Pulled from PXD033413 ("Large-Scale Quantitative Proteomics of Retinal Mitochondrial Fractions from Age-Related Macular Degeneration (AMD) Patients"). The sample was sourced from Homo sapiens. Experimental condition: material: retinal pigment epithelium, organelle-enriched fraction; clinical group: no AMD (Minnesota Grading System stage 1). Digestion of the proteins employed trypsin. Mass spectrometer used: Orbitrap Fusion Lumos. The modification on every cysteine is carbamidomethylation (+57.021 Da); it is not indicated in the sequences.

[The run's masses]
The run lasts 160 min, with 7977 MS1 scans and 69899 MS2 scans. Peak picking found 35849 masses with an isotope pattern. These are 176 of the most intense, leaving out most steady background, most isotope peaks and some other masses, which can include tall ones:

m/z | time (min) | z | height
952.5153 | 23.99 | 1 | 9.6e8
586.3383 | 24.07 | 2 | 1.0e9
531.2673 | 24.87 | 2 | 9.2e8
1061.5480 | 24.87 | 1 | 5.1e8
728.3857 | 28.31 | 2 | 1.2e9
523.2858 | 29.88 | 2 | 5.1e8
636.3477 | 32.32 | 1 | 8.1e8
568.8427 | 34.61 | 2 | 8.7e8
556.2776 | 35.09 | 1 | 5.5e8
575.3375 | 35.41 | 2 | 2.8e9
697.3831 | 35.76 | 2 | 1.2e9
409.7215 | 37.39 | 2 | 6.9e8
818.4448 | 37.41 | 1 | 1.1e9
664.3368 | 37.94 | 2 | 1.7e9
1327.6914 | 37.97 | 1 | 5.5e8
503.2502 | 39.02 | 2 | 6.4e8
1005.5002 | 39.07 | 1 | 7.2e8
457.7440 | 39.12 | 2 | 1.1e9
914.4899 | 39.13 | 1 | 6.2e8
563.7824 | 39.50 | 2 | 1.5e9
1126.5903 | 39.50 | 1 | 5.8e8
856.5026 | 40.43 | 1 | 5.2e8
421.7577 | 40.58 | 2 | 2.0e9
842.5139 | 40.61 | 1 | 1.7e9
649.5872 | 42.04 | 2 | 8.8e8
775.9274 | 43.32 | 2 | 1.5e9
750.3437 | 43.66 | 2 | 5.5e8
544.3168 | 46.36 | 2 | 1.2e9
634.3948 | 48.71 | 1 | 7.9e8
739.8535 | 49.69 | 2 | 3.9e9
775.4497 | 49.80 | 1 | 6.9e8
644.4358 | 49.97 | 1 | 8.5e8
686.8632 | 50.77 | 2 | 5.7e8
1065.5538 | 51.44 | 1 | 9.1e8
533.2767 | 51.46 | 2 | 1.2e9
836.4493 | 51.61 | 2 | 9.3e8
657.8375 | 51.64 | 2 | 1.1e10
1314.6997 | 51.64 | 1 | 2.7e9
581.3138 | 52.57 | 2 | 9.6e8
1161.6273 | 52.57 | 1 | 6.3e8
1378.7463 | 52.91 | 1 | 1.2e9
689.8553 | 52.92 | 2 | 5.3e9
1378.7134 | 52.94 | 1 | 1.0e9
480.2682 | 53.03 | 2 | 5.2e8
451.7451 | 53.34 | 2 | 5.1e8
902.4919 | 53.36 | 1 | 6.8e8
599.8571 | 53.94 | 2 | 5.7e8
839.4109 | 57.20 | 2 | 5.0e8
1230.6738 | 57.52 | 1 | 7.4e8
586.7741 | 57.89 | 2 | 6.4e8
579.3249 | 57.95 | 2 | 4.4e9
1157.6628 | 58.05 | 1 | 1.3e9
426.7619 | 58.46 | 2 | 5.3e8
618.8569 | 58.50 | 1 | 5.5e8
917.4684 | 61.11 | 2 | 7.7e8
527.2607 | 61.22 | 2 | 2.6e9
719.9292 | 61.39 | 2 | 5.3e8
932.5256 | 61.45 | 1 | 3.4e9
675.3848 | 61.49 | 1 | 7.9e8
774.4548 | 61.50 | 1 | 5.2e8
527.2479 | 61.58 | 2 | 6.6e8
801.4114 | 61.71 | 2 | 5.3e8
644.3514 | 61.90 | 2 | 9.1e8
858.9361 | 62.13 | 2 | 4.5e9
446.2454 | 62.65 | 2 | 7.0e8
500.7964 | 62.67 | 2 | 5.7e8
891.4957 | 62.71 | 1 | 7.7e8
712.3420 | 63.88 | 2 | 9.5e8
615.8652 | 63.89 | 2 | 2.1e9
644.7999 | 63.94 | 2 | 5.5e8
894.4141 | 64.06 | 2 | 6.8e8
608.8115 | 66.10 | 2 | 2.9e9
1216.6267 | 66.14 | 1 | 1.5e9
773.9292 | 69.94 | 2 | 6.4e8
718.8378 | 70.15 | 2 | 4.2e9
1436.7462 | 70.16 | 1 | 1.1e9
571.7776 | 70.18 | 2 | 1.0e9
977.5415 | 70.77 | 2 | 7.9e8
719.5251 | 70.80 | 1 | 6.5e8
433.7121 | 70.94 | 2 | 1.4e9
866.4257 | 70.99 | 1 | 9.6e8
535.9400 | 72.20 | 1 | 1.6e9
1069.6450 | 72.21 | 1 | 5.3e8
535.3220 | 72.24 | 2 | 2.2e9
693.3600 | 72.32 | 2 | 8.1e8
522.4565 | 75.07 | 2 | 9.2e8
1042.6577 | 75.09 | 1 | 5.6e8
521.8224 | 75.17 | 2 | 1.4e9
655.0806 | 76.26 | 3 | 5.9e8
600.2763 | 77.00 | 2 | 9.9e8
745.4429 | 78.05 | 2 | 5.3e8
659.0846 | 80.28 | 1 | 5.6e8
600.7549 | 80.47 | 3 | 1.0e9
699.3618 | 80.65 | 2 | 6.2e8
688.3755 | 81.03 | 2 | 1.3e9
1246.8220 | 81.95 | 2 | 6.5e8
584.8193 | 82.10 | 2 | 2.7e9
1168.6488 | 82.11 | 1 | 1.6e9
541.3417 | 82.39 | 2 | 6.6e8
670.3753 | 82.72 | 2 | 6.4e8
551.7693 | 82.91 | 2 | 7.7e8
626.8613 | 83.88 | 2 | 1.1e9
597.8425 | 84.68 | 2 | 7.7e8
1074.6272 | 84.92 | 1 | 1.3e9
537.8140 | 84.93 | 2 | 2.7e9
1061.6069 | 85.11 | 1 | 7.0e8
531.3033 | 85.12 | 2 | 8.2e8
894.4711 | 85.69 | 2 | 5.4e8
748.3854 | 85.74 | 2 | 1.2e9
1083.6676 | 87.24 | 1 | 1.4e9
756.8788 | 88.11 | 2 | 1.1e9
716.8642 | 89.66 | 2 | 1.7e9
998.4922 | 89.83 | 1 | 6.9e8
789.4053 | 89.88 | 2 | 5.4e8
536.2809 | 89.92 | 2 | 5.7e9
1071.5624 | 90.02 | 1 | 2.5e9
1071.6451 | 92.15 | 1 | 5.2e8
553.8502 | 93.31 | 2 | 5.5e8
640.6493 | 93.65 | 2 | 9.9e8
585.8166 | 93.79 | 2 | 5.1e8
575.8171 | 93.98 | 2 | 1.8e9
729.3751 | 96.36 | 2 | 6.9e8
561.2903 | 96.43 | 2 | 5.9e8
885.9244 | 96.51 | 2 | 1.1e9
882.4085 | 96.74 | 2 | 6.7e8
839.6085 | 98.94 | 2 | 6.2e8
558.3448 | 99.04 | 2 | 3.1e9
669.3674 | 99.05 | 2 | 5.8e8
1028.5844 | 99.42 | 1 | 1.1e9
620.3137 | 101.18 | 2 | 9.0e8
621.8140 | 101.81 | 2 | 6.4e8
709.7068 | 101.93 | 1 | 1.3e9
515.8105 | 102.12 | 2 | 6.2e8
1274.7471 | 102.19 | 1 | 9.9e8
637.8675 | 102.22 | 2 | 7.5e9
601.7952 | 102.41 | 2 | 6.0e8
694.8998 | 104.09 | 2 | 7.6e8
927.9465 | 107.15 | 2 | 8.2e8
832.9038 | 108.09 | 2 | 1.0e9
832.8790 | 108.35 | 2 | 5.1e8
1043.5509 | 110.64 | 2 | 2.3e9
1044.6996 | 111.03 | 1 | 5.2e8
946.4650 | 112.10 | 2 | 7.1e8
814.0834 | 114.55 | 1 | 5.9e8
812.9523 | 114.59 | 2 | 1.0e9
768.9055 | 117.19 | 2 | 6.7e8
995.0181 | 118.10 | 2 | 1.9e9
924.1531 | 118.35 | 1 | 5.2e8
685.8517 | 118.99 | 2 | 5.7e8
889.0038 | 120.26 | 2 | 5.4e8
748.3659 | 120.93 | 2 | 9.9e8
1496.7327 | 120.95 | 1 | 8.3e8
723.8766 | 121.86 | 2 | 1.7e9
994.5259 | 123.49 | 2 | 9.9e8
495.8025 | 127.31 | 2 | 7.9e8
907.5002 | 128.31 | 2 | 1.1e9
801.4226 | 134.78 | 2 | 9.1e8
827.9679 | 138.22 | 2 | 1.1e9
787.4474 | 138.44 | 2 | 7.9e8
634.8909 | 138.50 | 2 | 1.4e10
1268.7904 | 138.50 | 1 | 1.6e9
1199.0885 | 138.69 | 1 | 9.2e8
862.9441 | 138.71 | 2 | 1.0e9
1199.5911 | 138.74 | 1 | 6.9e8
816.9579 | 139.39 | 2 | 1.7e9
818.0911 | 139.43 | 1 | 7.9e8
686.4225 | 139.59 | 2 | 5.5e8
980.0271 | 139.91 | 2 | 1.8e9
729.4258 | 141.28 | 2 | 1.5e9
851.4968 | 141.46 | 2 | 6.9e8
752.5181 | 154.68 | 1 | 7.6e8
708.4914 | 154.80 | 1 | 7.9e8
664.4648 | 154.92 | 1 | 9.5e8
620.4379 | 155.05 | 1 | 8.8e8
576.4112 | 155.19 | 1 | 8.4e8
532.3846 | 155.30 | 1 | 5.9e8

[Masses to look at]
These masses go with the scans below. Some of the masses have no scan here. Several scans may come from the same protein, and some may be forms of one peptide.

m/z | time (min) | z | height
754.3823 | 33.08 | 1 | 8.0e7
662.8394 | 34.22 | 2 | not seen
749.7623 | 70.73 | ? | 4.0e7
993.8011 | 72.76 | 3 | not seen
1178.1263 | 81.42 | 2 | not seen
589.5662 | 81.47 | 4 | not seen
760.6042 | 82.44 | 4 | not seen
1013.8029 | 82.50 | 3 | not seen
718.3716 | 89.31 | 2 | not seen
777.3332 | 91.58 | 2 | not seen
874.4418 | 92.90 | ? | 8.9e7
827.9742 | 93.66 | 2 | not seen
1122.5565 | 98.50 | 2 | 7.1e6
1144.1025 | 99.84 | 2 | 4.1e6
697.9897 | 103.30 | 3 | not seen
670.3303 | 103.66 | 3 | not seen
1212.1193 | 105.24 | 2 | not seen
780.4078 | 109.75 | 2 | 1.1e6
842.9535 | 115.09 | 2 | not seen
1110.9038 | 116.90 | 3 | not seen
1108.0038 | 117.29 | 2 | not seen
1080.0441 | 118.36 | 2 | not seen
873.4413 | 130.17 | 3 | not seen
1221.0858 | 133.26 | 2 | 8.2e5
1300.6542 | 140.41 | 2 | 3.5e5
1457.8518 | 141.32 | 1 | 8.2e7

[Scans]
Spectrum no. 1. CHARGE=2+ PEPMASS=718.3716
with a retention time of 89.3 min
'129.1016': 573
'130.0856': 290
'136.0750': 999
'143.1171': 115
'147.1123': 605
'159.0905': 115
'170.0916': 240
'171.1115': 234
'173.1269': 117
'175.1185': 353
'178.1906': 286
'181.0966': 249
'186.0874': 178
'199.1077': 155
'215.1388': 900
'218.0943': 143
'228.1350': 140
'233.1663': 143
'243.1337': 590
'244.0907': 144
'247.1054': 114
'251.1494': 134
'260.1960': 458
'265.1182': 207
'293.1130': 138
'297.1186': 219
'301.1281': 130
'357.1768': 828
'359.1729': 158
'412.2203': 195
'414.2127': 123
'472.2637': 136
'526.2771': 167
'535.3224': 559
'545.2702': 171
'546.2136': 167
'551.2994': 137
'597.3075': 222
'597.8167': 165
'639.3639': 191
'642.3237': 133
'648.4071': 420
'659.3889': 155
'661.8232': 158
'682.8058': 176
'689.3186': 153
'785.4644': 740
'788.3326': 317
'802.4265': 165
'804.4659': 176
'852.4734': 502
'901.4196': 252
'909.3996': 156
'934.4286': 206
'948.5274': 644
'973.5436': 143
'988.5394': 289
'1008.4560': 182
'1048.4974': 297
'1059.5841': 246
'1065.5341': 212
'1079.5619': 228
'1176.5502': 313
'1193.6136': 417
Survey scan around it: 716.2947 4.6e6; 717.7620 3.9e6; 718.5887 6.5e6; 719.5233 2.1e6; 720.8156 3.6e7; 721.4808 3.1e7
Proposed sequence: LENMYHLFQLK
Assignment confidence: 0.99
Protein: Spectrin beta chain, erythrocytic (SPTB, P11277)
Identified fragments: 129.1016 = y1-H2O | 130.0856 = y1-NH3 | 136.0750 = Imm-Y | 147.1123 = y1 | 215.1388 = a2 | 243.1337 = b2 | 244.0907 = int. EN | 251.1494 = int. HL | 260.1960 = y2 | 301.1281 = int. YH | 357.1768 = b3 | 414.2127 = int. YHL | 526.2771 = int. HLFQ | 535.3224 = y4 | 546.2136 = int. NMYH | 597.3075 = y9²⁺ | 648.4071 = y5 | 661.8232 = y10²⁺ | 785.4644 = y6 | 788.3326 = b6 | 901.4196 = b7 | 948.5274 = y7 | 1048.4974 = b8 | 1079.5619 = y8 | 1176.5502 = b9 | 1193.6136 = y9

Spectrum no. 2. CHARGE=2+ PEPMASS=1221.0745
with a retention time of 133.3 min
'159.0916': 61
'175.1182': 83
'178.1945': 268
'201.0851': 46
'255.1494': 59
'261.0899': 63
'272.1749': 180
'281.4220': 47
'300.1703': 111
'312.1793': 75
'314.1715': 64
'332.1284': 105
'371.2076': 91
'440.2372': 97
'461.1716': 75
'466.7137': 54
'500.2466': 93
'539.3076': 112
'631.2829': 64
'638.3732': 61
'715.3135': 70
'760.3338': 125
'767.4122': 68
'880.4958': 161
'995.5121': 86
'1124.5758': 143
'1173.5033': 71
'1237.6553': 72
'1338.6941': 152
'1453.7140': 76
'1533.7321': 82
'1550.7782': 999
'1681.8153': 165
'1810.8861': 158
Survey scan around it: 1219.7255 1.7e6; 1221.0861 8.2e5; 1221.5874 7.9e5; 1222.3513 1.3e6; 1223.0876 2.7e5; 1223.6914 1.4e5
Proposed sequence: WLAEMEMPDTLEDLEVVQHR
Assignment confidence: 0.99
Protein: Spectrin beta chain, erythrocytic (SPTB, P11277)
Identified fragments: 159.0916 = Imm-W | 175.1182 = y1 | 201.0851 = int. AE | 261.0899 = int. EM | 272.1749 = a2 | 300.1703 = b2 | 312.1793 = y2 | 314.1715 = int. LAE | 332.1284 = int. AEM | 371.2076 = b3 | 440.2372 = y3 | 461.1716 = int. AEME | 500.2466 = b4 | 539.3076 = y4 | 631.2829 = b5 | 638.3732 = y5 | 760.3338 = b6 | 767.4122 = y6 | 880.4958 = y7 | 995.5121 = y8 | 1124.5758 = y9 | 1237.6553 = y10 | 1338.6941 = y11 | 1453.7140 = y12 | 1533.7321 = y13-NH3 | 1550.7782 = y13 | 1681.8153 = y14 | 1810.8861 = y15

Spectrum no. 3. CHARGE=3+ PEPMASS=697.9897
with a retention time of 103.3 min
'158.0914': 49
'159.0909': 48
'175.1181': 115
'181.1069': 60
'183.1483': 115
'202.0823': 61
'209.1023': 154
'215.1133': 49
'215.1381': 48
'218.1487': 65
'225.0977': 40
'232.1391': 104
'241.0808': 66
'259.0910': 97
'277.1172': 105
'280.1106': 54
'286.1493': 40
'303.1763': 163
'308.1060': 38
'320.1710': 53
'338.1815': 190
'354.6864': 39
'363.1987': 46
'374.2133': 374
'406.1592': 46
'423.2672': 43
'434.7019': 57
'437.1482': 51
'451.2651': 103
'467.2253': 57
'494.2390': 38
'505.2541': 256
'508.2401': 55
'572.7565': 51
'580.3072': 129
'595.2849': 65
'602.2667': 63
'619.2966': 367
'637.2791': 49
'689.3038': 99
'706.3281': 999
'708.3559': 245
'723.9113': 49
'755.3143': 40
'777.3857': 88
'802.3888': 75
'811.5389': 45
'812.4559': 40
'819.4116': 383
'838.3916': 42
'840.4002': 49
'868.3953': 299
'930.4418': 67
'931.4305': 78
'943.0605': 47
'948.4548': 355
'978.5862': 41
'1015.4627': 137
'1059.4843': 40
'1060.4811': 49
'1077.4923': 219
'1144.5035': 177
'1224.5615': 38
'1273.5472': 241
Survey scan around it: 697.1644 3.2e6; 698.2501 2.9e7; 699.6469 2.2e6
Proposed sequence: ISHLEQCFEELSNMAAGR
Assignment confidence: 0.99
Protein: Spectrin beta chain, erythrocytic (SPTB, P11277)
Identified fragments: 158.0914 = y1-NH3 | 175.1181 = y1 | 202.0823 = int. SN | 215.1133 = y2-NH3 | 225.0977 = int. SH | 232.1391 = y2 | 241.0808 = int. EE-H2O | 259.0910 = int. EE | 277.1172 = int. FE | 280.1106 = int. CF-CO | 286.1493 = y3-NH3 | 303.1763 = y3 | 308.1060 = int. CF | 320.1710 = b3-H2O | 338.1815 = b3 | 354.6864 = b6²⁺ | 374.2133 = y4 | 406.1592 = int. FEE | 423.2672 = a4 | 434.7019 = b7²⁺ | 437.1482 = int. CFE | 451.2651 = b4 | 467.2253 = int. SHLE | 505.2541 = y5 | 508.2401 = b8²⁺ | 572.7565 = b9²⁺ | 580.3072 = b5 | 602.2667 = y6-NH3 | 619.2966 = y6 | 637.2791 = b10²⁺ | 689.3038 = y7-NH3 | 706.3281 = y7 | 802.3888 = y8-NH3 | 819.4116 = y8 | 840.4002 = a7 | 868.3953 = b7 | 930.4418 = y9-H2O | 931.4305 = y9-NH3 | 948.4548 = y9 | 1015.4627 = b8 | 1059.4843 = y10-H2O | 1060.4811 = y10-H2O+i | 1077.4923 = y10 | 1144.5035 = b9 | 1224.5615 = y11 | 1273.5472 = b10

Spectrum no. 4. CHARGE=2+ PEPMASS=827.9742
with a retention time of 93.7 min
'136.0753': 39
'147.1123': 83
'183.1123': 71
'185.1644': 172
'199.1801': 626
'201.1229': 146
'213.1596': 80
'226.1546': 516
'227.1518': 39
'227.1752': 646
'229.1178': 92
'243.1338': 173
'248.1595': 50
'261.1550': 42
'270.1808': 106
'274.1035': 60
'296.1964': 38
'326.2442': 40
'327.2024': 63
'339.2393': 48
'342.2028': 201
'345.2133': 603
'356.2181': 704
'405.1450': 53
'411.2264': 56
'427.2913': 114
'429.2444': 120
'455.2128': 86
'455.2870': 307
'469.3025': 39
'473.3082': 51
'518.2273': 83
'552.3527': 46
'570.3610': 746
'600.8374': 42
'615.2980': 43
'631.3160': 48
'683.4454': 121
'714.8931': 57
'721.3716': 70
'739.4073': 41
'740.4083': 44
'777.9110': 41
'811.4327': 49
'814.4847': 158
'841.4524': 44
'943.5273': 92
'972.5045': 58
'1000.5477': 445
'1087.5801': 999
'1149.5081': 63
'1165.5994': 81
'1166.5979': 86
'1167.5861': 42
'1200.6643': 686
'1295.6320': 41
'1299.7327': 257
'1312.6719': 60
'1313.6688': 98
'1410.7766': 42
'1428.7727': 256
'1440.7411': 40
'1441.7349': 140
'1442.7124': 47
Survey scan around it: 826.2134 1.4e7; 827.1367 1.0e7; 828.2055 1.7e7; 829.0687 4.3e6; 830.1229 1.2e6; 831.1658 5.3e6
Proposed sequence: LLEVLSGEMLPKPTK
Assignment confidence: 0.99
Protein: Spectrin beta chain, erythrocytic (SPTB, P11277)
Identified fragments: 147.1123 = y1 | 183.1123 = int. LS-H2O | 185.1644 = int. VL-CO | 199.1801 = a2 | 201.1229 = int. LS | 213.1596 = int. VL | 226.1546 = int. PK | 227.1752 = b2 | 229.1178 = int. EV | 243.1338 = int. LE | 248.1595 = y2 | 274.1035 = int. SGE | 327.2024 = y3-H2O | 339.2393 = int. LPK | 342.2028 = int. LEV | 345.2133 = y3 | 356.2181 = b3 | 405.1450 = int. SGEM | 427.2913 = a4 | 455.2870 = b4 | 473.3082 = y4 | 552.3527 = y5-H2O | 570.3610 = y5 | 600.8374 = y11²⁺ | 683.4454 = y6 | 714.8931 = y13²⁺ | 814.4847 = y7 | 943.5273 = y8 | 972.5045 = b9 | 1000.5477 = y9 | 1087.5801 = y10 | 1200.6643 = y11 | 1299.7327 = y12 | 1410.7766 = y13-H2O | 1428.7727 = y13

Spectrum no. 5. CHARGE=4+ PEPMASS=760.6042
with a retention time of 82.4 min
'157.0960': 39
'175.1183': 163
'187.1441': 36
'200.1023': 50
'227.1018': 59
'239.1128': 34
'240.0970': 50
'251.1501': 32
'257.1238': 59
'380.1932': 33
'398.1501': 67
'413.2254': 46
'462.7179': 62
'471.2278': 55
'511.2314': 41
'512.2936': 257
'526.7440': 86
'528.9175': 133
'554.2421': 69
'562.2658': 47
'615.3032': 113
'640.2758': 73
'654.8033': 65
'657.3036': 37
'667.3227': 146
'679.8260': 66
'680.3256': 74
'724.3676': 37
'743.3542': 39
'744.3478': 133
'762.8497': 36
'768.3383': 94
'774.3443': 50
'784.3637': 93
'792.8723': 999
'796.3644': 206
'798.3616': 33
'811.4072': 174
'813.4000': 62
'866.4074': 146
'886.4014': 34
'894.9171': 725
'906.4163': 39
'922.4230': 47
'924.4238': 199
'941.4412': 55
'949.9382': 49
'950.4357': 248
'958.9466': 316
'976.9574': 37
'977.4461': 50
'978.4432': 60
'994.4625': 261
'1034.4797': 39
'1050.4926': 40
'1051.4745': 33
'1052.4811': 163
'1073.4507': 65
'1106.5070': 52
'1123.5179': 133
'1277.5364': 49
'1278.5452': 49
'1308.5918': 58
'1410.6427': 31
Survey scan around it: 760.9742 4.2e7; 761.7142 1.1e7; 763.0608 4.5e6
Proposed sequence: GVMEHLEQQAQGFPEEFRDSPDVTHR
Assignment confidence: 0.99
Protein: Spectrin beta chain, erythrocytic (SPTB, P11277)
Identified fragments: 157.0960 = b2 | 175.1183 = y1 | 200.1023 = int. QA | 227.1018 = int. PE | 239.1128 = int. TH | 251.1501 = int. HL | 257.1238 = int. QQ | 380.1932 = int. EHL | 398.1501 = int. MEH | 413.2254 = y3 | 462.7179 = b8²⁺ | 511.2314 = int. MEHL | 512.2936 = y4 | 526.7440 = b9²⁺ | 528.9175 = y13³⁺ | 554.2421 = b5 | 562.2658 = b10²⁺ | 615.3032 = y10²⁺ | 654.8033 = b12²⁺ | 667.3227 = b6 | 679.8260 = y11²⁺ | 680.3256 = y11²⁺+i | 724.3676 = y6 | 744.3478 = y12²⁺ | 774.3443 = int. PEEFRD | 784.3637 = y13-NH3²⁺ | 792.8723 = y13²⁺ | 796.3644 = b7 | 811.4072 = y7 | 866.4074 = y14²⁺ | 886.4014 = y15-NH3²⁺ | 894.9171 = y15²⁺ | 906.4163 = b8-H2O | 924.4238 = b8 | 949.9382 = y16-H2O²⁺ | 950.4357 = y16-NH3²⁺ | 958.9466 = y16²⁺ | 994.4625 = y17²⁺ | 1034.4797 = b9-H2O | 1052.4811 = b9 | 1123.5179 = b10 | 1308.5918 = b12

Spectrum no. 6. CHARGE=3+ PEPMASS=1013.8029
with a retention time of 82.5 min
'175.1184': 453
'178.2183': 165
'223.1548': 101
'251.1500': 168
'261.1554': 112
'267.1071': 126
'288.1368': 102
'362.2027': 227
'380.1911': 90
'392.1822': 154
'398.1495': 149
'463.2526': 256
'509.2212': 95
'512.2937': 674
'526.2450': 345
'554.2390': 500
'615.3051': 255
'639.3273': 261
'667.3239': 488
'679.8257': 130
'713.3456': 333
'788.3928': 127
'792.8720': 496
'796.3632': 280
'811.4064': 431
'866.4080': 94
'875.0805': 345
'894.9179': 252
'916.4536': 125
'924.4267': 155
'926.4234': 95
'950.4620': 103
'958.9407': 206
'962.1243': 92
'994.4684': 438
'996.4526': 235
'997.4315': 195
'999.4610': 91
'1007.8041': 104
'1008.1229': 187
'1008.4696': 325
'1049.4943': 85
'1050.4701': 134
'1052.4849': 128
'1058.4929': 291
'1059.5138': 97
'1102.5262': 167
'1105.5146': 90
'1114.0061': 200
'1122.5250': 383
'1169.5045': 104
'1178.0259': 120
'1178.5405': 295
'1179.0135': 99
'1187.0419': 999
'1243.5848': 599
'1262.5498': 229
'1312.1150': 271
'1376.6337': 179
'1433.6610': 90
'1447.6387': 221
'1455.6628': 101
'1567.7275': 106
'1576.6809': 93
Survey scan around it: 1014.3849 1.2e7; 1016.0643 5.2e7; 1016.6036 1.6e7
Same neutral mass as scan 5, at another charge and at about the same time. Recurring here: scan 5's y7, y10²⁺, y11²⁺, y13²⁺, y14²⁺, y15²⁺, y16²⁺ and y17²⁺.
Proposed sequence: GVMEHLEQQAQGFPEEFRDSPDVTHR
Assignment confidence: 0.99
Protein: Spectrin beta chain, erythrocytic (SPTB, P11277)
Identified fragments: 175.1184 = y1 | 223.1548 = int. HL-CO | 251.1500 = int. HL | 267.1071 = int. EH | 288.1368 = b3 | 380.1911 = int. EHL | 398.1495 = int. MEH | 512.2937 = y4 | 526.2450 = a5 | 554.2390 = b5 | 615.3051 = y10²⁺ | 639.3273 = a6 | 667.3239 = b6 | 679.8257 = y11²⁺ | 792.8720 = y13²⁺ | 796.3632 = b7 | 811.4064 = y7 | 866.4080 = y14²⁺ | 894.9179 = y15²⁺ | 924.4267 = b8 | 926.4234 = y8 | 958.9407 = y16²⁺ | 994.4684 = y17²⁺ | 1007.8041 = prec-H2O³⁺ | 1008.1229 = prec-NH3³⁺ | 1049.4943 = y18-H2O²⁺ | 1052.4849 = b9 | 1058.4929 = y18²⁺ | 1105.5146 = b10-H2O | 1114.0061 = y19-NH3²⁺ | 1122.5250 = y19²⁺ | 1178.0259 = y20-H2O²⁺ | 1178.5405 = y20-NH3²⁺ | 1187.0419 = y20²⁺ | 1243.5848 = y21²⁺ | 1312.1150 = y22²⁺ | 1376.6337 = y23²⁺ | 1433.6610 = y24-NH3²⁺ | 1455.6628 = b13 | 1567.7275 = y13-NH3

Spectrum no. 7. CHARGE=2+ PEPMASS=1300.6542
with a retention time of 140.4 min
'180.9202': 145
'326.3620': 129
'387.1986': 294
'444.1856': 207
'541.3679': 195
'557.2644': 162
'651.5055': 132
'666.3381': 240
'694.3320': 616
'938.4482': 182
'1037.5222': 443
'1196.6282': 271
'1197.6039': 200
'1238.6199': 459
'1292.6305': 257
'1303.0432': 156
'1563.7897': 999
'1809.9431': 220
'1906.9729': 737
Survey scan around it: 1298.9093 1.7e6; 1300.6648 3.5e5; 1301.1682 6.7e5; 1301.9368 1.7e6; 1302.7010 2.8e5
Proposed sequence: [Glu->pyro-Glu]-EFANIHPFVPLDQAQGYQQLFR
Assignment confidence: 0.40
Protein: Glycine dehydrogenase (decarboxylating), mitochondrial (GLDC, P23378), if the peptide is right
Identified fragments: 444.1856 = b4 | 557.2644 = b5 | 666.3381 = a6 | 694.3320 = b6 | 938.4482 = b8 | 1037.5222 = b9 | 1238.6199 = y10 | 1563.7897 = y13 | 1809.9431 = y15 | 1906.9729 = y16

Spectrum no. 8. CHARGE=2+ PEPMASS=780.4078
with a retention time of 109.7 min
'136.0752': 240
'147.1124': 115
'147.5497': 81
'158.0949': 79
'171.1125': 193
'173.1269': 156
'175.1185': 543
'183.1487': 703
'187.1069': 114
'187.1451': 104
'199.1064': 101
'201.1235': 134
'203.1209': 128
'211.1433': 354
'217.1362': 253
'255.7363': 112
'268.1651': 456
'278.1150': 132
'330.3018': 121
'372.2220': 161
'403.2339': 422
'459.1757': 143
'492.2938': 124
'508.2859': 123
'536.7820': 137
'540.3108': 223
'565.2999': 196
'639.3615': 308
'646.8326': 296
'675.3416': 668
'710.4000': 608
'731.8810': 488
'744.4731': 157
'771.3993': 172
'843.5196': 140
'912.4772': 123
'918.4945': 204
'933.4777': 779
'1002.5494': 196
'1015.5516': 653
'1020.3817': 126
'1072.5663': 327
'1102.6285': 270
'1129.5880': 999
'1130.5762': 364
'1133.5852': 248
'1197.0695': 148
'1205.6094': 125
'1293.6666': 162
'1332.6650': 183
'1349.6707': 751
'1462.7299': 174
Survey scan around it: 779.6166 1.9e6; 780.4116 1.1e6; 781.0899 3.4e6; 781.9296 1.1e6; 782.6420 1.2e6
Proposed sequence: PLGYGGPHAAFFAVR
Assignment confidence: 0.99
Protein: Glycine dehydrogenase (decarboxylating), mitochondrial (GLDC, P23378)
Identified fragments: 136.0752 = Imm-Y | 158.0949 = y1-NH3 | 171.1125 = int. LG | 175.1185 = y1 | 183.1487 = a2 | 211.1433 = b2 | 268.1651 = b3 | 278.1150 = int. GYG | 492.2938 = y4 | 508.2859 = y9²⁺ | 536.7820 = y10²⁺ | 565.2999 = y11²⁺ | 639.3615 = y5 | 646.8326 = y12²⁺ | 675.3416 = y13²⁺ | 710.4000 = y6 | 731.8810 = y14²⁺ | 771.3993 = prec-H2O²⁺ | 918.4945 = y8 | 1015.5516 = y9 | 1072.5663 = y10 | 1129.5880 = y11 | 1332.6650 = y13-NH3 | 1349.6707 = y13

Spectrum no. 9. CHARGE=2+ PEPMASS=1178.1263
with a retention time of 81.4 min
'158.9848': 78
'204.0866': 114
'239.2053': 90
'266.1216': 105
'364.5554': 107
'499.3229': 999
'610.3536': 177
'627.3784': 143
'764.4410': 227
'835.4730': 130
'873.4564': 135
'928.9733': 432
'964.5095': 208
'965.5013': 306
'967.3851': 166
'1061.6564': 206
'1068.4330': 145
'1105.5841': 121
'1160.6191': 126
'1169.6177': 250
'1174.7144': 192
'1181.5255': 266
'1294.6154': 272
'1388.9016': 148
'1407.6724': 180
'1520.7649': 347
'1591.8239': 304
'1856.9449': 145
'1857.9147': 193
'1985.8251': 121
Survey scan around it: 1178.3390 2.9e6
Proposed sequence: ALEGCSPDHTIILLAHQPLAAK
Assignment confidence: 0.90
Protein: Transmembrane protein with metallophosphoesterase domain (TMPPE, Q6ZT21)
Identified fragments: 499.3229 = y5 | 610.3536 = y6-NH3 | 627.3784 = y6 | 764.4410 = y7 | 835.4730 = y8 | 928.9733 = b17²⁺ | 967.3851 = b9 | 1061.6564 = y10 | 1068.4330 = b10 | 1169.6177 = prec-NH3²⁺ | 1174.7144 = y11 | 1181.5255 = b11 | 1294.6154 = b12 | 1407.6724 = b13 | 1520.7649 = b14 | 1591.8239 = b15 | 1856.9449 = b17

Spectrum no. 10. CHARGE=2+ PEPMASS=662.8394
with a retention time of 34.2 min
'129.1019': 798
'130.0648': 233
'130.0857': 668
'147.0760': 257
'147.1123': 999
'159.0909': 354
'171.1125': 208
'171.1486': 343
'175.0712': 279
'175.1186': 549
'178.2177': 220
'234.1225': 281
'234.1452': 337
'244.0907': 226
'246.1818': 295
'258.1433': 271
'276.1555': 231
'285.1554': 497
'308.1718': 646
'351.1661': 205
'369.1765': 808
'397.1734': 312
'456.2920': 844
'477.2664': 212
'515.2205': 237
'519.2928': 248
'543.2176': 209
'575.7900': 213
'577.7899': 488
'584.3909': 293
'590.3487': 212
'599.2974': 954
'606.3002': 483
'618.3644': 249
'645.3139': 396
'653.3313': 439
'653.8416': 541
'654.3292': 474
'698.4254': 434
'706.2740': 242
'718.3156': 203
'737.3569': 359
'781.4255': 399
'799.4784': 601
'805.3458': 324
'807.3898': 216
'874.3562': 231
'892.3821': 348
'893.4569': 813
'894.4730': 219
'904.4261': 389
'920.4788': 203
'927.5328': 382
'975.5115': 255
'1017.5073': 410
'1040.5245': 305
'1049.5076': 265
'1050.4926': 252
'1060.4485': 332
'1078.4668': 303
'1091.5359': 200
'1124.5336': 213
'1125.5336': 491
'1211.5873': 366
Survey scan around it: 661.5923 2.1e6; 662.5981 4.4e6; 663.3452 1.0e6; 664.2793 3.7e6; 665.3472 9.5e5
Proposed sequence: IGNFSTDIKDSK
Assignment confidence: 0.99
Protein: Plastin-2 (LCP1, P13796)
Identified fragments: 129.1019 = y1-H2O | 130.0857 = y1-NH3 | 147.1123 = y1 | 171.1125 = b2 | 234.1452 = y2 | 285.1554 = b3 | 477.2664 = y4 | 577.7899 = y10²⁺ | 590.3487 = y5 | 606.3002 = y11²⁺ | 654.3292 = prec-NH3²⁺ | 893.4569 = y8 | 1040.5245 = y9 | 1091.5359 = b10 | 1211.5873 = y11
Another precursor seems to contribute: SSSSGHYVSWVK/2 at m/z 662.32, with 175.0712 = b2 | 246.1818 = y2 | 519.2928 = y4 | 543.2176 = b6 | 618.3644 = y5 | 706.2740 = b7 | 781.4255 = y6 | 805.3458 = b8 | 892.3821 = b9

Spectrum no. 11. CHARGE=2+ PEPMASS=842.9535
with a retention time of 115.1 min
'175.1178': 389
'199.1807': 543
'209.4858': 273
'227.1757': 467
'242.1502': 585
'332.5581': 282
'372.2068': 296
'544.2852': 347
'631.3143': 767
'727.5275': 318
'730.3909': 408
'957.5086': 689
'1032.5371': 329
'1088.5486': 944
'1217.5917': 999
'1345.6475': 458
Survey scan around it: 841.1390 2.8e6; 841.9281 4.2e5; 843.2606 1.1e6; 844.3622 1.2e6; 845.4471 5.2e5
Proposed sequence: LLLQEMLNVSGQSPR
Assignment confidence: 0.99
Protein: Uncharacterized protein KIAA1614 (KIAA1614, Q5VZ46)
Identified fragments: 175.1178 = y1 | 199.1807 = a2 | 227.1757 = b2 | 242.1502 = int. LQ | 544.2852 = y5 | 631.3143 = y6 | 957.5086 = y9 | 1088.5486 = y10 | 1217.5917 = y11 | 1345.6475 = y12

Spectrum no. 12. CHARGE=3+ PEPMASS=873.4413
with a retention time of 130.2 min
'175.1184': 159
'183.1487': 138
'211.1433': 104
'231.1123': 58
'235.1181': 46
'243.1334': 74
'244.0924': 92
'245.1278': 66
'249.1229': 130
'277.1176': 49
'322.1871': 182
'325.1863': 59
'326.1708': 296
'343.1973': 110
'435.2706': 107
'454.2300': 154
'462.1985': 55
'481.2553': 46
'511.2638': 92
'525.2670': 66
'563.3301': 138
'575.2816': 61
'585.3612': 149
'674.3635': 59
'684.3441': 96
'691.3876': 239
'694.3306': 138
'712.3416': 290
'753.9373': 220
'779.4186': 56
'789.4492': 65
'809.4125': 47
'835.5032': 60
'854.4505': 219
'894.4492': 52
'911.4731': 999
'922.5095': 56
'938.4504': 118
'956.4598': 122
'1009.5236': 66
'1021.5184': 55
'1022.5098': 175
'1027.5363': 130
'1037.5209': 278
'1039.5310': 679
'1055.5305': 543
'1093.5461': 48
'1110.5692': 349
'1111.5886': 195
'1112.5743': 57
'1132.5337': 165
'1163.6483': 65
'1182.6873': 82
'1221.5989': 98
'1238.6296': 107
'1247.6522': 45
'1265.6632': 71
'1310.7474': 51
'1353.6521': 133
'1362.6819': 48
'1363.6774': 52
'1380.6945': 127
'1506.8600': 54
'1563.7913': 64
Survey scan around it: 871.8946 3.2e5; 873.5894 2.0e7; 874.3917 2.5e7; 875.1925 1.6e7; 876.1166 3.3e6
Proposed sequence: EFANIHPFVPLDQAQGYQQLFR
Assignment confidence: 0.99
Protein: Glycine dehydrogenase (decarboxylating), mitochondrial (GLDC, P23378)
Identified fragments: 175.1184 = y1 | 183.1487 = int. PL-CO | 211.1433 = int. PL | 235.1181 = int. HP | 244.0924 = int. DQ | 245.1278 = int. PF | 249.1229 = a2 | 277.1176 = b2 | 322.1871 = y2 | 326.1708 = int. PLD | 435.2706 = y3 | 454.2300 = int. PLDQ | 462.1985 = b4 | 481.2553 = int. HPFV | 525.2670 = int. PLDQA | 563.3301 = y4 | 575.2816 = b5 | 674.3635 = y5-NH3 | 684.3441 = a6 | 691.3876 = y5 | 694.3306 = b6-H2O | 712.3416 = b6 | 854.4505 = y6 | 894.4492 = y7-NH3 | 911.4731 = y7 | 938.4504 = b8-H2O | 956.4598 = b8 | 1027.5363 = a9 | 1037.5209 = b9-H2O | 1039.5310 = y8 | 1055.5305 = b9 | 1093.5461 = y9-NH3 | 1110.5692 = y9 | 1221.5989 = y10-NH3 | 1238.6296 = y10 | 1247.6522 = b11-H2O | 1265.6632 = b11 | 1353.6521 = y11 | 1362.6819 = b12-H2O | 1363.6774 = b12-NH3 | 1380.6945 = b12 | 1563.7913 = y13

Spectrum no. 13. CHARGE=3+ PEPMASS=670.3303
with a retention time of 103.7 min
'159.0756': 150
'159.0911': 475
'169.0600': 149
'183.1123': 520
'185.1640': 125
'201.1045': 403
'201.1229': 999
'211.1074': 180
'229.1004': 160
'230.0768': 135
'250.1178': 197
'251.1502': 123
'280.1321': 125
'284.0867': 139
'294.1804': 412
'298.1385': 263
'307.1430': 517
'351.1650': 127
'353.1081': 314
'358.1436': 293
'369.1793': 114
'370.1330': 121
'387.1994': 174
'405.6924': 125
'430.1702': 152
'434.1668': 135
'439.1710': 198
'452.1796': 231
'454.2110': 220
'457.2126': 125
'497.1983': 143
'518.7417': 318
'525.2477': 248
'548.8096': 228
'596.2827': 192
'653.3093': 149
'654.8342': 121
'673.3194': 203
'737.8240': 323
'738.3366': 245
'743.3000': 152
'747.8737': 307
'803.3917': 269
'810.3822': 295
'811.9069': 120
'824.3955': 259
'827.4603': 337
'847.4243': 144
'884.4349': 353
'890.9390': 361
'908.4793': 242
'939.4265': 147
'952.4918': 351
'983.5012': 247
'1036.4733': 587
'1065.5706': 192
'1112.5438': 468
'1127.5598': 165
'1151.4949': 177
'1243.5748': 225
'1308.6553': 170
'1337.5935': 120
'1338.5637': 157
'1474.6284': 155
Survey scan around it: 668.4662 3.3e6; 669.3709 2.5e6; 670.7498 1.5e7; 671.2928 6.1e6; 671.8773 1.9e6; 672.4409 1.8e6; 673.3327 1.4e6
Proposed sequence: EVSAQWDQLKDLAAFCK
Assignment confidence: 0.99
Protein: Spectrin beta chain, erythrocytic (SPTB, P11277)
Identified fragments: 159.0911 = Imm-W | 201.1229 = a2 | 211.1074 = b2-H2O | 298.1385 = b3-H2O | 307.1430 = y2 | 369.1793 = b4-H2O | 430.1702 = int. QWD | 454.2110 = y3 | 525.2477 = y4 | 596.2827 = y5 | 654.8342 = y11²⁺ | 747.8737 = y12²⁺ | 803.3917 = y13-NH3²⁺ | 811.9069 = y13²⁺ | 824.3955 = y7 | 847.4243 = y14²⁺ | 890.9390 = y15²⁺ | 952.4918 = y8 | 1065.5706 = y9 | 1308.6553 = y11
Another precursor seems to contribute: EGDNVNYDWIHWDPEHSYEFK/4 at m/z 670.79, with 294.1804 = y2 | 673.3194 = y5 | 810.3822 = y6 | 1036.4733 = y8 | 1151.4949 = y9 | 1474.6284 = y11

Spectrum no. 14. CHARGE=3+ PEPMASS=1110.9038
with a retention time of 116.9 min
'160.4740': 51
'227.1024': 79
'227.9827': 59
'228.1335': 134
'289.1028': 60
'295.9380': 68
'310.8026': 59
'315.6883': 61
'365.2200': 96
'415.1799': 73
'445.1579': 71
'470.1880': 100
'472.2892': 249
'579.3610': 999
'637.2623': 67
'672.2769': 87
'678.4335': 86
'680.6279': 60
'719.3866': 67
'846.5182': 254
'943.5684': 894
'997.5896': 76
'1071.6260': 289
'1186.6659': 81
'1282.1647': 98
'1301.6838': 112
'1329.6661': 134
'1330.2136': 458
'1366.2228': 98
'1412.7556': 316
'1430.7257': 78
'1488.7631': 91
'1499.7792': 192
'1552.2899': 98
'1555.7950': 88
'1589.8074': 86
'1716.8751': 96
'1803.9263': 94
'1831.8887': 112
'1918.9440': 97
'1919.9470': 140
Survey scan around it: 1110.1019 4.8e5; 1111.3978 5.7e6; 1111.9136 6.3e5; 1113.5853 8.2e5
Proposed sequence: VQEDEAPPRPPLPELYSPEDQPPAVPPLPR
Assignment confidence: 0.90
Protein: a variant or close relative of Pleckstrin homology domain-containing family A member 7 (PLEKHA7, Q6IQ23)
Identified fragments: 227.1024 = int. PE | 228.1335 = b2 | 365.2200 = int. PPAV | 445.1579 = int. EDEA | 470.1880 = int. PEDQ | 472.2892 = y9²⁺ | 579.3610 = y5 | 672.2769 = b6 | 678.4335 = y6 | 846.5182 = y8 | 943.5684 = y9 | 1071.6260 = y10 | 1186.6659 = y11 | 1301.6838 = a12 | 1329.6661 = b12 | 1330.2136 = y24²⁺ | 1412.7556 = y13 | 1499.7792 = y14 | 1552.2899 = y28²⁺ | 1555.7950 = b14 | 1803.9263 = a16 | 1831.8887 = b16 | 1918.9440 = b17 | 1919.9470 = b17+i

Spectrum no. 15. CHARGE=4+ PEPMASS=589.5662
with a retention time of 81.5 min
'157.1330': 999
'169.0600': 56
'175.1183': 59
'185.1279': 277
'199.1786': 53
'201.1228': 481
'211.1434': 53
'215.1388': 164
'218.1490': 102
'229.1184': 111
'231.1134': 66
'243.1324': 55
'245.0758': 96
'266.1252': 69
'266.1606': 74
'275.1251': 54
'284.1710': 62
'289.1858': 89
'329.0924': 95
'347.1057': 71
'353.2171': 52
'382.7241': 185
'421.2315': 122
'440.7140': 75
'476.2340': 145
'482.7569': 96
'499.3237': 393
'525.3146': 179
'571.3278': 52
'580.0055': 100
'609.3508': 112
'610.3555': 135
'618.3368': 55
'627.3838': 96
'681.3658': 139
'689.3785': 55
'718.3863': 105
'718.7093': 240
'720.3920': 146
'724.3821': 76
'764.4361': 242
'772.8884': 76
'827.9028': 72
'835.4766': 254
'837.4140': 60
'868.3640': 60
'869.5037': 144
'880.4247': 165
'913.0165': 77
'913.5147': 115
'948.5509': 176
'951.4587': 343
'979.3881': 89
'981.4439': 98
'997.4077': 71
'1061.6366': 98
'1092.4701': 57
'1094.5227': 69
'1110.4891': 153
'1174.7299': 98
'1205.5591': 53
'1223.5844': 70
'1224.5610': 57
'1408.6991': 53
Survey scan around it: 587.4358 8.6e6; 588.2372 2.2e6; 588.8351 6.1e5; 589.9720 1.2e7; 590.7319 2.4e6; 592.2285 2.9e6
The same neutral mass as scan 9, at another charge and at about the same time. Recurring here: scan 9's y5, y6, y7, y8, y10 and y11.
Proposed sequence: ALEGCSPDHTIILLAHQPLAAK
Assignment confidence: 0.99
Protein: Transmembrane protein with metallophosphoesterase domain (TMPPE, Q6ZT21)
Identified fragments: 157.1330 = a2 | 185.1279 = b2 | 201.1228 = y2-NH3 | 211.1434 = int. PL | 215.1388 = int. TI | 218.1490 = y2 | 243.1324 = int. LE | 266.1252 = int. HQ | 289.1858 = y3 | 353.2171 = int. PLAA | 382.7241 = y7²⁺ | 499.3237 = y5 | 580.0055 = y16³⁺ | 610.3555 = y6-NH3 | 627.3838 = y6 | 681.3658 = y19³⁺ | 724.3821 = y20³⁺ | 764.4361 = y7 | 835.4766 = y8 | 869.5037 = y16²⁺ | 913.0165 = y17²⁺ | 913.5147 = y17²⁺+i | 948.5509 = y9 | 1061.6366 = y10 | 1174.7299 = y11

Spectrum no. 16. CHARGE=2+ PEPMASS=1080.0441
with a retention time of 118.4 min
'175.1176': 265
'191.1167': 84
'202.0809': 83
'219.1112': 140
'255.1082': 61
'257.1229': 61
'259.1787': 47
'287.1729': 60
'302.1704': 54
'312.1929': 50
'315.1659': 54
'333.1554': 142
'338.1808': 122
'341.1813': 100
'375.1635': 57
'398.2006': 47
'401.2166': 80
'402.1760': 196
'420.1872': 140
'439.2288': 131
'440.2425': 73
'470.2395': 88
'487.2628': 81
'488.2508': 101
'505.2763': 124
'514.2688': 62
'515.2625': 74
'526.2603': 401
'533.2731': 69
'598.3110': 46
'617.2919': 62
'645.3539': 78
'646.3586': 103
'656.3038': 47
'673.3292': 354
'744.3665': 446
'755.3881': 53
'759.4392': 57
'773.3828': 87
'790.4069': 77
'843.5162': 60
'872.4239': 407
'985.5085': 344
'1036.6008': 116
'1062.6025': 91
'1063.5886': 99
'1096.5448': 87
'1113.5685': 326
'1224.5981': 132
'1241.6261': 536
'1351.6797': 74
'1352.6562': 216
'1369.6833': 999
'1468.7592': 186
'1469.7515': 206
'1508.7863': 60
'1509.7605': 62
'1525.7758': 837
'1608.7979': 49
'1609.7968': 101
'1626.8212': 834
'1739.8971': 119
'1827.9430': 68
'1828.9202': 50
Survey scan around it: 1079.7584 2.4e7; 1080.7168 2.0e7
Proposed sequence: FANSLTGVQQQLQAFSTYR
Assignment confidence: 0.99
Protein: Spectrin beta chain, erythrocytic (SPTB, P11277)
Identified fragments: 175.1176 = y1 | 191.1167 = a2 | 202.0809 = int. NS | 219.1112 = b2 | 257.1229 = int. QQ | 302.1704 = int. SLT | 315.1659 = int. NSL | 333.1554 = b3 | 338.1808 = y2 | 402.1760 = b4-H2O | 420.1872 = b4 | 439.2288 = y3 | 505.2763 = a5 | 515.2625 = b5-H2O | 526.2603 = y4 | 533.2731 = b5 | 617.2919 = b6-NH3 | 656.3038 = y5-NH3 | 673.3292 = y5 | 744.3665 = y6 | 773.3828 = b8-NH3 | 790.4069 = b8 | 872.4239 = y7 | 985.5085 = y8 | 1096.5448 = y9-NH3 | 1113.5685 = y9 | 1224.5981 = y10-NH3 | 1241.6261 = y10 | 1351.6797 = y11-H2O | 1352.6562 = y11-NH3 | 1369.6833 = y11 | 1468.7592 = y12 | 1469.7515 = y12+i | 1525.7758 = y13 | 1608.7979 = y14-H2O | 1609.7968 = y14-NH3 | 1626.8212 = y14 | 1739.8971 = y15

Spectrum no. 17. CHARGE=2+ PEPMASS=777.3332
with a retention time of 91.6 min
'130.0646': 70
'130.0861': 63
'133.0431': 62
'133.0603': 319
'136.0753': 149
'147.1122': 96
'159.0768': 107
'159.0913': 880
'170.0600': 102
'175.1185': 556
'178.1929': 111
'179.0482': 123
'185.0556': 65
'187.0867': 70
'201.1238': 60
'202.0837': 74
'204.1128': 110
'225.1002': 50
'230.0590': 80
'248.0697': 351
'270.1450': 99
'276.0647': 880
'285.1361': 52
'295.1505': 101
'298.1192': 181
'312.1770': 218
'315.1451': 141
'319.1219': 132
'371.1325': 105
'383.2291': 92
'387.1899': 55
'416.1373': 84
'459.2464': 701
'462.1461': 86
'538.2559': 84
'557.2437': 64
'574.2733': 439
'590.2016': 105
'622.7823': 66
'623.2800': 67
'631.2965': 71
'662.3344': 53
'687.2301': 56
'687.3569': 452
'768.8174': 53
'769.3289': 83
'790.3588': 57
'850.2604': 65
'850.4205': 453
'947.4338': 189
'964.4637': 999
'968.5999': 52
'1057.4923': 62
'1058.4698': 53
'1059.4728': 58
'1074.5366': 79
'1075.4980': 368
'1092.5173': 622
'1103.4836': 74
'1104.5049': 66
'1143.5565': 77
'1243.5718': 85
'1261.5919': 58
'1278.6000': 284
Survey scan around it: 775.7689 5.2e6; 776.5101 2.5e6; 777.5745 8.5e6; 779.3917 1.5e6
Proposed sequence: N[Deamidated]CWQNYLDFHR
Assignment confidence: 0.99
Protein: Cytochrome c oxidase subunit 6B1 (COX6B1, P14854)
Identified fragments: 133.0431 = Imm-C(cam) | 136.0753 = Imm-Y | 159.0913 = Imm-W | 175.1185 = y1 | 248.0697 = a2 | 276.0647 = b2 | 285.1361 = int. FH | 295.1505 = y2-NH3 | 312.1770 = y2 | 315.1451 = int. WQ | 459.2464 = y3 | 462.1461 = b3 | 538.2559 = y8-NH3²⁺ | 557.2437 = y4-NH3 | 574.2733 = y4 | 590.2016 = b4 | 631.2965 = y9-NH3²⁺ | 687.3569 = y5 | 768.8174 = prec-NH3²⁺ | 850.4205 = y6 | 947.4338 = y7-NH3 | 964.4637 = y7 | 1075.4980 = y8-NH3 | 1092.5173 = y8 | 1278.6000 = y9

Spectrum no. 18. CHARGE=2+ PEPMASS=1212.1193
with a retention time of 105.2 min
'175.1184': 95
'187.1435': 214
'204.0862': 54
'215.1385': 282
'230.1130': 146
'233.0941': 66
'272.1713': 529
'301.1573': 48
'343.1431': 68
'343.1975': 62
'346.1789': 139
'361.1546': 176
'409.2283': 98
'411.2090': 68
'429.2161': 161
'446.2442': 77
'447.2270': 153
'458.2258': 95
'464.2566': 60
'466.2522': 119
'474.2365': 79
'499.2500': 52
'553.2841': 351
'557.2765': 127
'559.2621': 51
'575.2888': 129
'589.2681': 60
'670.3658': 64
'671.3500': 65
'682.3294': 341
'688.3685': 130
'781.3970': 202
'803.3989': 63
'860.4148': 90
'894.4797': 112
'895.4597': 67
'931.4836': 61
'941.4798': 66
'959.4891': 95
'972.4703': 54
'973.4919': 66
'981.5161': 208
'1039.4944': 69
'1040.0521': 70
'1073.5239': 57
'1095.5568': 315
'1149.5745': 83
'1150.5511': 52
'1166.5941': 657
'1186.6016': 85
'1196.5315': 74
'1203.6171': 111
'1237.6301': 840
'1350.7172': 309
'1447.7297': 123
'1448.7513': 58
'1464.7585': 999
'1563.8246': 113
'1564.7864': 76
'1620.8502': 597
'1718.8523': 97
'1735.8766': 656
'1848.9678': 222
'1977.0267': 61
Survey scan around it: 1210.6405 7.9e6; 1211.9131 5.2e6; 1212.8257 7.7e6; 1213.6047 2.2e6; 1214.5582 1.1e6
Proposed sequence: TLMTQIDGVNLAANSLVESGHPR
Assignment confidence: 0.99
Protein: Spectrin beta chain, erythrocytic (SPTB, P11277)
Identified fragments: 175.1184 = y1 | 187.1435 = a2 | 215.1385 = b2 | 230.1130 = int. TQ | 233.0941 = int. MT | 272.1713 = y2 | 343.1431 = int. MTQ-H2O | 343.1975 = int. TQI | 346.1789 = b3 | 361.1546 = int. MTQ | 409.2283 = y3 | 429.2161 = b4-H2O | 447.2270 = b4 | 458.2258 = int. TQID | 466.2522 = y4 | 474.2365 = int. LMTQ | 553.2841 = y5 | 557.2765 = b5-H2O | 575.2888 = b5 | 670.3658 = b6-H2O | 671.3500 = b6-NH3 | 682.3294 = y6 | 688.3685 = b6 | 781.3970 = y7 | 803.3989 = b7 | 860.4148 = b8 | 894.4797 = y8 | 941.4798 = b9-H2O | 959.4891 = b9 | 981.5161 = y9 | 1073.5239 = b10 | 1095.5568 = y10 | 1149.5745 = y11-NH3 | 1166.5941 = y11 | 1186.6016 = b11 | 1203.6171 = prec-NH3²⁺ | 1237.6301 = y12 | 1350.7172 = y13 | 1447.7297 = y14-NH3 | 1464.7585 = y14 | 1563.8246 = y15 | 1620.8502 = y16 | 1718.8523 = y17-NH3 | 1735.8766 = y17 | 1848.9678 = y18 | 1977.0267 = y19

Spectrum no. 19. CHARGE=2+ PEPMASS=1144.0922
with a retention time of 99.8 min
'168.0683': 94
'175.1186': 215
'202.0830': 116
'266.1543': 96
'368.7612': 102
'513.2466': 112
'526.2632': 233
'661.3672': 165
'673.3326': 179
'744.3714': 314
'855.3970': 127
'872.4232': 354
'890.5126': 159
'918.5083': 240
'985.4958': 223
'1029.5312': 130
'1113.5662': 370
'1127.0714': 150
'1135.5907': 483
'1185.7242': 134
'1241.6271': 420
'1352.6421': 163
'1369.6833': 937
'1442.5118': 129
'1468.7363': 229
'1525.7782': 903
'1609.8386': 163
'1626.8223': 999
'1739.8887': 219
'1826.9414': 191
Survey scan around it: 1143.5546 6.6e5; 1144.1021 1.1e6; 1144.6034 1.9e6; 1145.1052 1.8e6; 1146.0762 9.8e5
Against scan 16, the neutral mass is about 128.10 Da heavier. The peaks in common include that scan's y8, y9, y10, y11, y12, y13, y14 and y15. Shifted by that mass: that scan's b5 to 661.3672 (b6 here), b8 to 918.5083 (b9 here).
Proposed sequence: KFANSLTGVQQQLQAFSTYR
Assignment confidence: 0.99
Protein: Spectrin beta chain, erythrocytic (SPTB, P11277)
Identified fragments: 175.1186 = y1 | 202.0830 = int. NS | 526.2632 = y4 | 661.3672 = b6 | 673.3326 = y5 | 744.3714 = y6 | 855.3970 = y7-NH3 | 872.4232 = y7 | 890.5126 = a9 | 918.5083 = b9 | 985.4958 = y8 | 1029.5312 = b10-NH3 | 1113.5662 = y9 | 1135.5907 = prec-NH3²⁺ | 1241.6271 = y10 | 1352.6421 = y11-NH3 | 1369.6833 = y11 | 1468.7363 = y12 | 1525.7782 = y13 | 1626.8223 = y14 | 1739.8887 = y15 | 1826.9414 = y16

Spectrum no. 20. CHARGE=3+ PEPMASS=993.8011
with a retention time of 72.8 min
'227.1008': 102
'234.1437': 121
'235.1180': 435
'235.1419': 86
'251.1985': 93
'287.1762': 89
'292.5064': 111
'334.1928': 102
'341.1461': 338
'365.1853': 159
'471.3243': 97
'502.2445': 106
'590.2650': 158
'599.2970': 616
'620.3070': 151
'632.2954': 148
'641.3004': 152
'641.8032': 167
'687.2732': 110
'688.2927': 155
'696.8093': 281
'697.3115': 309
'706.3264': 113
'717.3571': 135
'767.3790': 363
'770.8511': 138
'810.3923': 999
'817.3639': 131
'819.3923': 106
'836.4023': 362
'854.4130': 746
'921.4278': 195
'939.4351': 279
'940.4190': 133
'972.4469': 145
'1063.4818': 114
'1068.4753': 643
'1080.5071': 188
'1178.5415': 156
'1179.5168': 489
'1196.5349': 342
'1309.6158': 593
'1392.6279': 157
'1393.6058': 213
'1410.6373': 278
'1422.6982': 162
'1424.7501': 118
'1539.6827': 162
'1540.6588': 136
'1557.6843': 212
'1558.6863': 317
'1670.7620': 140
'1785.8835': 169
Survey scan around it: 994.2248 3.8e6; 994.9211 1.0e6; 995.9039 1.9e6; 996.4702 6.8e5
Proposed sequence: HPVTGQFSPENSEFILQEEPNPHMSK
Assignment confidence: 0.99
Protein: Pleckstrin homology domain-containing family A member 7 (PLEKHA7, Q6IQ23)
Identified fragments: 227.1008 = int. PE | 234.1437 = y2 | 235.1180 = b2 | 334.1928 = b3 | 341.1461 = int. PEN | 365.1853 = y3 | 502.2445 = y4 | 590.2650 = y10-NH3²⁺ | 599.2970 = y5 | 620.3070 = b6 | 632.2954 = b12-H2O²⁺ | 641.3004 = b12²⁺ | 641.8032 = b12²⁺+i | 696.8093 = b13-H2O²⁺ | 697.3115 = b13-NH3²⁺ | 767.3790 = b7 | 770.8511 = b14-NH3²⁺ | 810.3923 = y7 | 836.4023 = b8-H2O | 854.4130 = b8 | 921.4278 = y8-H2O | 939.4351 = y8 | 1063.4818 = y18²⁺ | 1068.4753 = y9 | 1080.5071 = b10 | 1178.5415 = y10-H2O | 1179.5168 = y10-NH3 | 1196.5349 = y10 | 1309.6158 = y11 | 1392.6279 = b13-H2O | 1393.6058 = b13-NH3 | 1410.6373 = b13 | 1422.6982 = y12 | 1539.6827 = b14-H2O | 1540.6588 = b14-NH3 | 1557.6843 = b14 | 1558.6863 = b14+i | 1670.7620 = b15

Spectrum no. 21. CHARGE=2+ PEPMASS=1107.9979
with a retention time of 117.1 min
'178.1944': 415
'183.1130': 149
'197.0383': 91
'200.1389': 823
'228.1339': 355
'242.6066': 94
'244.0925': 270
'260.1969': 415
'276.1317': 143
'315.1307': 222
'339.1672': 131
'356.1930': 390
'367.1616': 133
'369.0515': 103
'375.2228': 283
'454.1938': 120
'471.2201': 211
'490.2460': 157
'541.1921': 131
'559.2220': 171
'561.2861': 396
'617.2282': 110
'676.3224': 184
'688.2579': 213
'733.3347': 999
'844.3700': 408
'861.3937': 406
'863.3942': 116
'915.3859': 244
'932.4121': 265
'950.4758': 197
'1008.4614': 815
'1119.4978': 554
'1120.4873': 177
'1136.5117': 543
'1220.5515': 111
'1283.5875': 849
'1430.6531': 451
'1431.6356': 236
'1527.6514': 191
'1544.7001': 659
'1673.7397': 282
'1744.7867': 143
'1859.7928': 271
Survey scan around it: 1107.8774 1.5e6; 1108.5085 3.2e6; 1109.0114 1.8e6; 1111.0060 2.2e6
Proposed sequence: NLQDAENFFQFQGDADDLK
Assignment confidence: 0.99
Protein: Spectrin beta chain, erythrocytic (SPTB, P11277)
Identified fragments: 200.1389 = a2 | 228.1339 = b2 | 244.0925 = int. QD | 260.1969 = y2 | 276.1317 = int. FQ | 315.1307 = int. QDA | 339.1672 = b3-NH3 | 356.1930 = b3 | 375.2228 = y3 | 454.1938 = b4-NH3 | 471.2201 = b4 | 490.2460 = y4 | 561.2861 = y5 | 676.3224 = y6 | 733.3347 = y7 | 844.3700 = y8-NH3 | 861.3937 = y8 | 915.3859 = b8-NH3 | 932.4121 = b8 | 1008.4614 = y9 | 1119.4978 = y10-NH3 | 1136.5117 = y10 | 1283.5875 = y11 | 1430.6531 = y12 | 1544.7001 = y13 | 1673.7397 = y14 | 1744.7867 = y15 | 1859.7928 = y16

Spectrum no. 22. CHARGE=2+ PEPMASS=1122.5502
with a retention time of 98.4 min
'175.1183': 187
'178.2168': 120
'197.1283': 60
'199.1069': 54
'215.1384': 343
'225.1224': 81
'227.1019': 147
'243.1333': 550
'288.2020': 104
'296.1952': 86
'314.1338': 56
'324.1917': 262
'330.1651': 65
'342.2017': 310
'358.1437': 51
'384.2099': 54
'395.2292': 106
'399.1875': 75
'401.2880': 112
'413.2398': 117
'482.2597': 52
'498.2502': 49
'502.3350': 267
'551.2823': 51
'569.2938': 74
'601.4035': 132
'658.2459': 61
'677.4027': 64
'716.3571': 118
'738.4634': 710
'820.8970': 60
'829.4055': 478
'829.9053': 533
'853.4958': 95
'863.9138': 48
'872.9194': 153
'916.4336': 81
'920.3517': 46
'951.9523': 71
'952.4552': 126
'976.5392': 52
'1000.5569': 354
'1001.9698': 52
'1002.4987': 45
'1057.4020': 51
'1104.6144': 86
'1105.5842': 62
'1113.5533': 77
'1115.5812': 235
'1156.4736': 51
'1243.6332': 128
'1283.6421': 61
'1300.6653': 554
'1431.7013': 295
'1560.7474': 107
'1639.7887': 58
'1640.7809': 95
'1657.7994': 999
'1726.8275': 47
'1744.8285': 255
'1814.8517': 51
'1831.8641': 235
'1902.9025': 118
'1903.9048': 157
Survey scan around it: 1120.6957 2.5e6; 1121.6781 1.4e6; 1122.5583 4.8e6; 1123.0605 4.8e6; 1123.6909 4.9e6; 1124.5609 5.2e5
Proposed sequence: ELVASSPEMGQDFDHVTLLR
Assignment confidence: 0.99
Protein: Spectrin beta chain, erythrocytic (SPTB, P11277)
Identified fragments: 175.1183 = y1 | 199.1069 = int. PE-CO | 215.1384 = a2 | 225.1224 = b2-H2O | 227.1019 = int. PE | 243.1333 = b2 | 288.2020 = y2 | 314.1338 = int. SPE | 324.1917 = b3-H2O | 342.2017 = b3 | 358.1437 = int. PEM | 395.2292 = b4-H2O | 401.2880 = y3 | 413.2398 = b4 | 482.2597 = b5-H2O | 502.3350 = y4 | 569.2938 = b6-H2O | 601.4035 = y5 | 658.2459 = int. PEMGQD | 716.3571 = y12²⁺ | 738.4634 = y6 | 820.8970 = y14-NH3²⁺ | 829.4055 = y14²⁺ | 829.9053 = y14²⁺+i | 853.4958 = y7 | 863.9138 = y15-H2O²⁺ | 872.9194 = y15²⁺ | 916.4336 = y16²⁺ | 951.9523 = y17²⁺ | 952.4552 = y17²⁺+i | 1000.5569 = y8 | 1113.5533 = prec-H2O²⁺ | 1115.5812 = y9 | 1243.6332 = y10 | 1283.6421 = y11-NH3 | 1300.6653 = y11 | 1431.7013 = y12 | 1560.7474 = y13 | 1639.7887 = y14-H2O | 1640.7809 = y14-NH3 | 1657.7994 = y14 | 1726.8275 = y15-H2O | 1744.8285 = y15 | 1814.8517 = y16-NH3 | 1831.8641 = y16 | 1902.9025 = y17 | 1903.9048 = y17+i

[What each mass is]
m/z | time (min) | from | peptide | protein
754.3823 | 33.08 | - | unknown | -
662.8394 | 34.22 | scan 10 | IGNFSTDIKDSK | LCP1
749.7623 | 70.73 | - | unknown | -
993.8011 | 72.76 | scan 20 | HPVTGQFSPENSEFILQEEPNPHMSK | PLEKHA7
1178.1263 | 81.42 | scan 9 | ALEGCSPDHTIILLAHQPLAAK | TMPPE
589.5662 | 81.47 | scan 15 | ALEGCSPDHTIILLAHQPLAAK | TMPPE
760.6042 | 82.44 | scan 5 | GVMEHLEQQAQGFPEEFRDSPDVTHR | SPTB
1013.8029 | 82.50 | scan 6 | GVMEHLEQQAQGFPEEFRDSPDVTHR | SPTB
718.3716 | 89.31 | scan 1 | LENMYHLFQLK | SPTB
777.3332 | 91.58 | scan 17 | N[Deamidated]CWQNYLDFHR | COX6B1
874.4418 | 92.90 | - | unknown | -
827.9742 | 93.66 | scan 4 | LLEVLSGEMLPKPTK | SPTB
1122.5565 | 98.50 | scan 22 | ELVASSPEMGQDFDHVTLLR | SPTB
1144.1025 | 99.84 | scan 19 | KFANSLTGVQQQLQAFSTYR | SPTB
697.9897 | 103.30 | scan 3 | ISHLEQCFEELSNMAAGR | SPTB
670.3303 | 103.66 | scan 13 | EVSAQWDQLKDLAAFCK | SPTB
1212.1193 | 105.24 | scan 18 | TLMTQIDGVNLAANSLVESGHPR | SPTB
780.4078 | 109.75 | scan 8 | PLGYGGPHAAFFAVR | GLDC
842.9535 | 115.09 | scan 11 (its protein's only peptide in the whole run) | LLLQEMLNVSGQSPR | KIAA1614 (rests on one peptide)
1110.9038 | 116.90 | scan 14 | VQEDEAPPRPPLPELYSPEDQPPAVPPLPR | a variant or close relative of PLEKHA7
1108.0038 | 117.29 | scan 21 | NLQDAENFFQFQGDADDLK | SPTB
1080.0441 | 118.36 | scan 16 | FANSLTGVQQQLQAFSTYR | SPTB
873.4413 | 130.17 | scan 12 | EFANIHPFVPLDQAQGYQQLFR | GLDC
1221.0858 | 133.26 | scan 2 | WLAEMEMPDTLEDLEVVQHR | SPTB
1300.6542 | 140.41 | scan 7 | [Glu->pyro-Glu]-EFANIHPFVPLDQAQGYQQLFR (only a guess) | GLDC, if the peptide is right
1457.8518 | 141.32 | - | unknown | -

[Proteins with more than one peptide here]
- Scans 1, 2, 3, 4, 5, 6, 13, 16, 18, 19, 21 and 22: 11 peptides of Spectrin beta chain, erythrocytic (SPTB, P11277). These scans cover residues 91-105, 329-348, 612-629, 720-736, 738-756, 797-822, 870-889, 899-921, 1686-1696 and 1710-1729 of its 2137 residues.
- Scans 8 and 12: 2 peptides of Glycine dehydrogenase (decarboxylating), mitochondrial (GLDC, P23378). These scans cover residues 323-337 and 575-596 of its 1020 residues. Scan 7 may belong here too.
- Scans 14 and 20: 2 peptides of Pleckstrin homology domain-containing family A member 7 (PLEKHA7, Q6IQ23) or of its close relatives.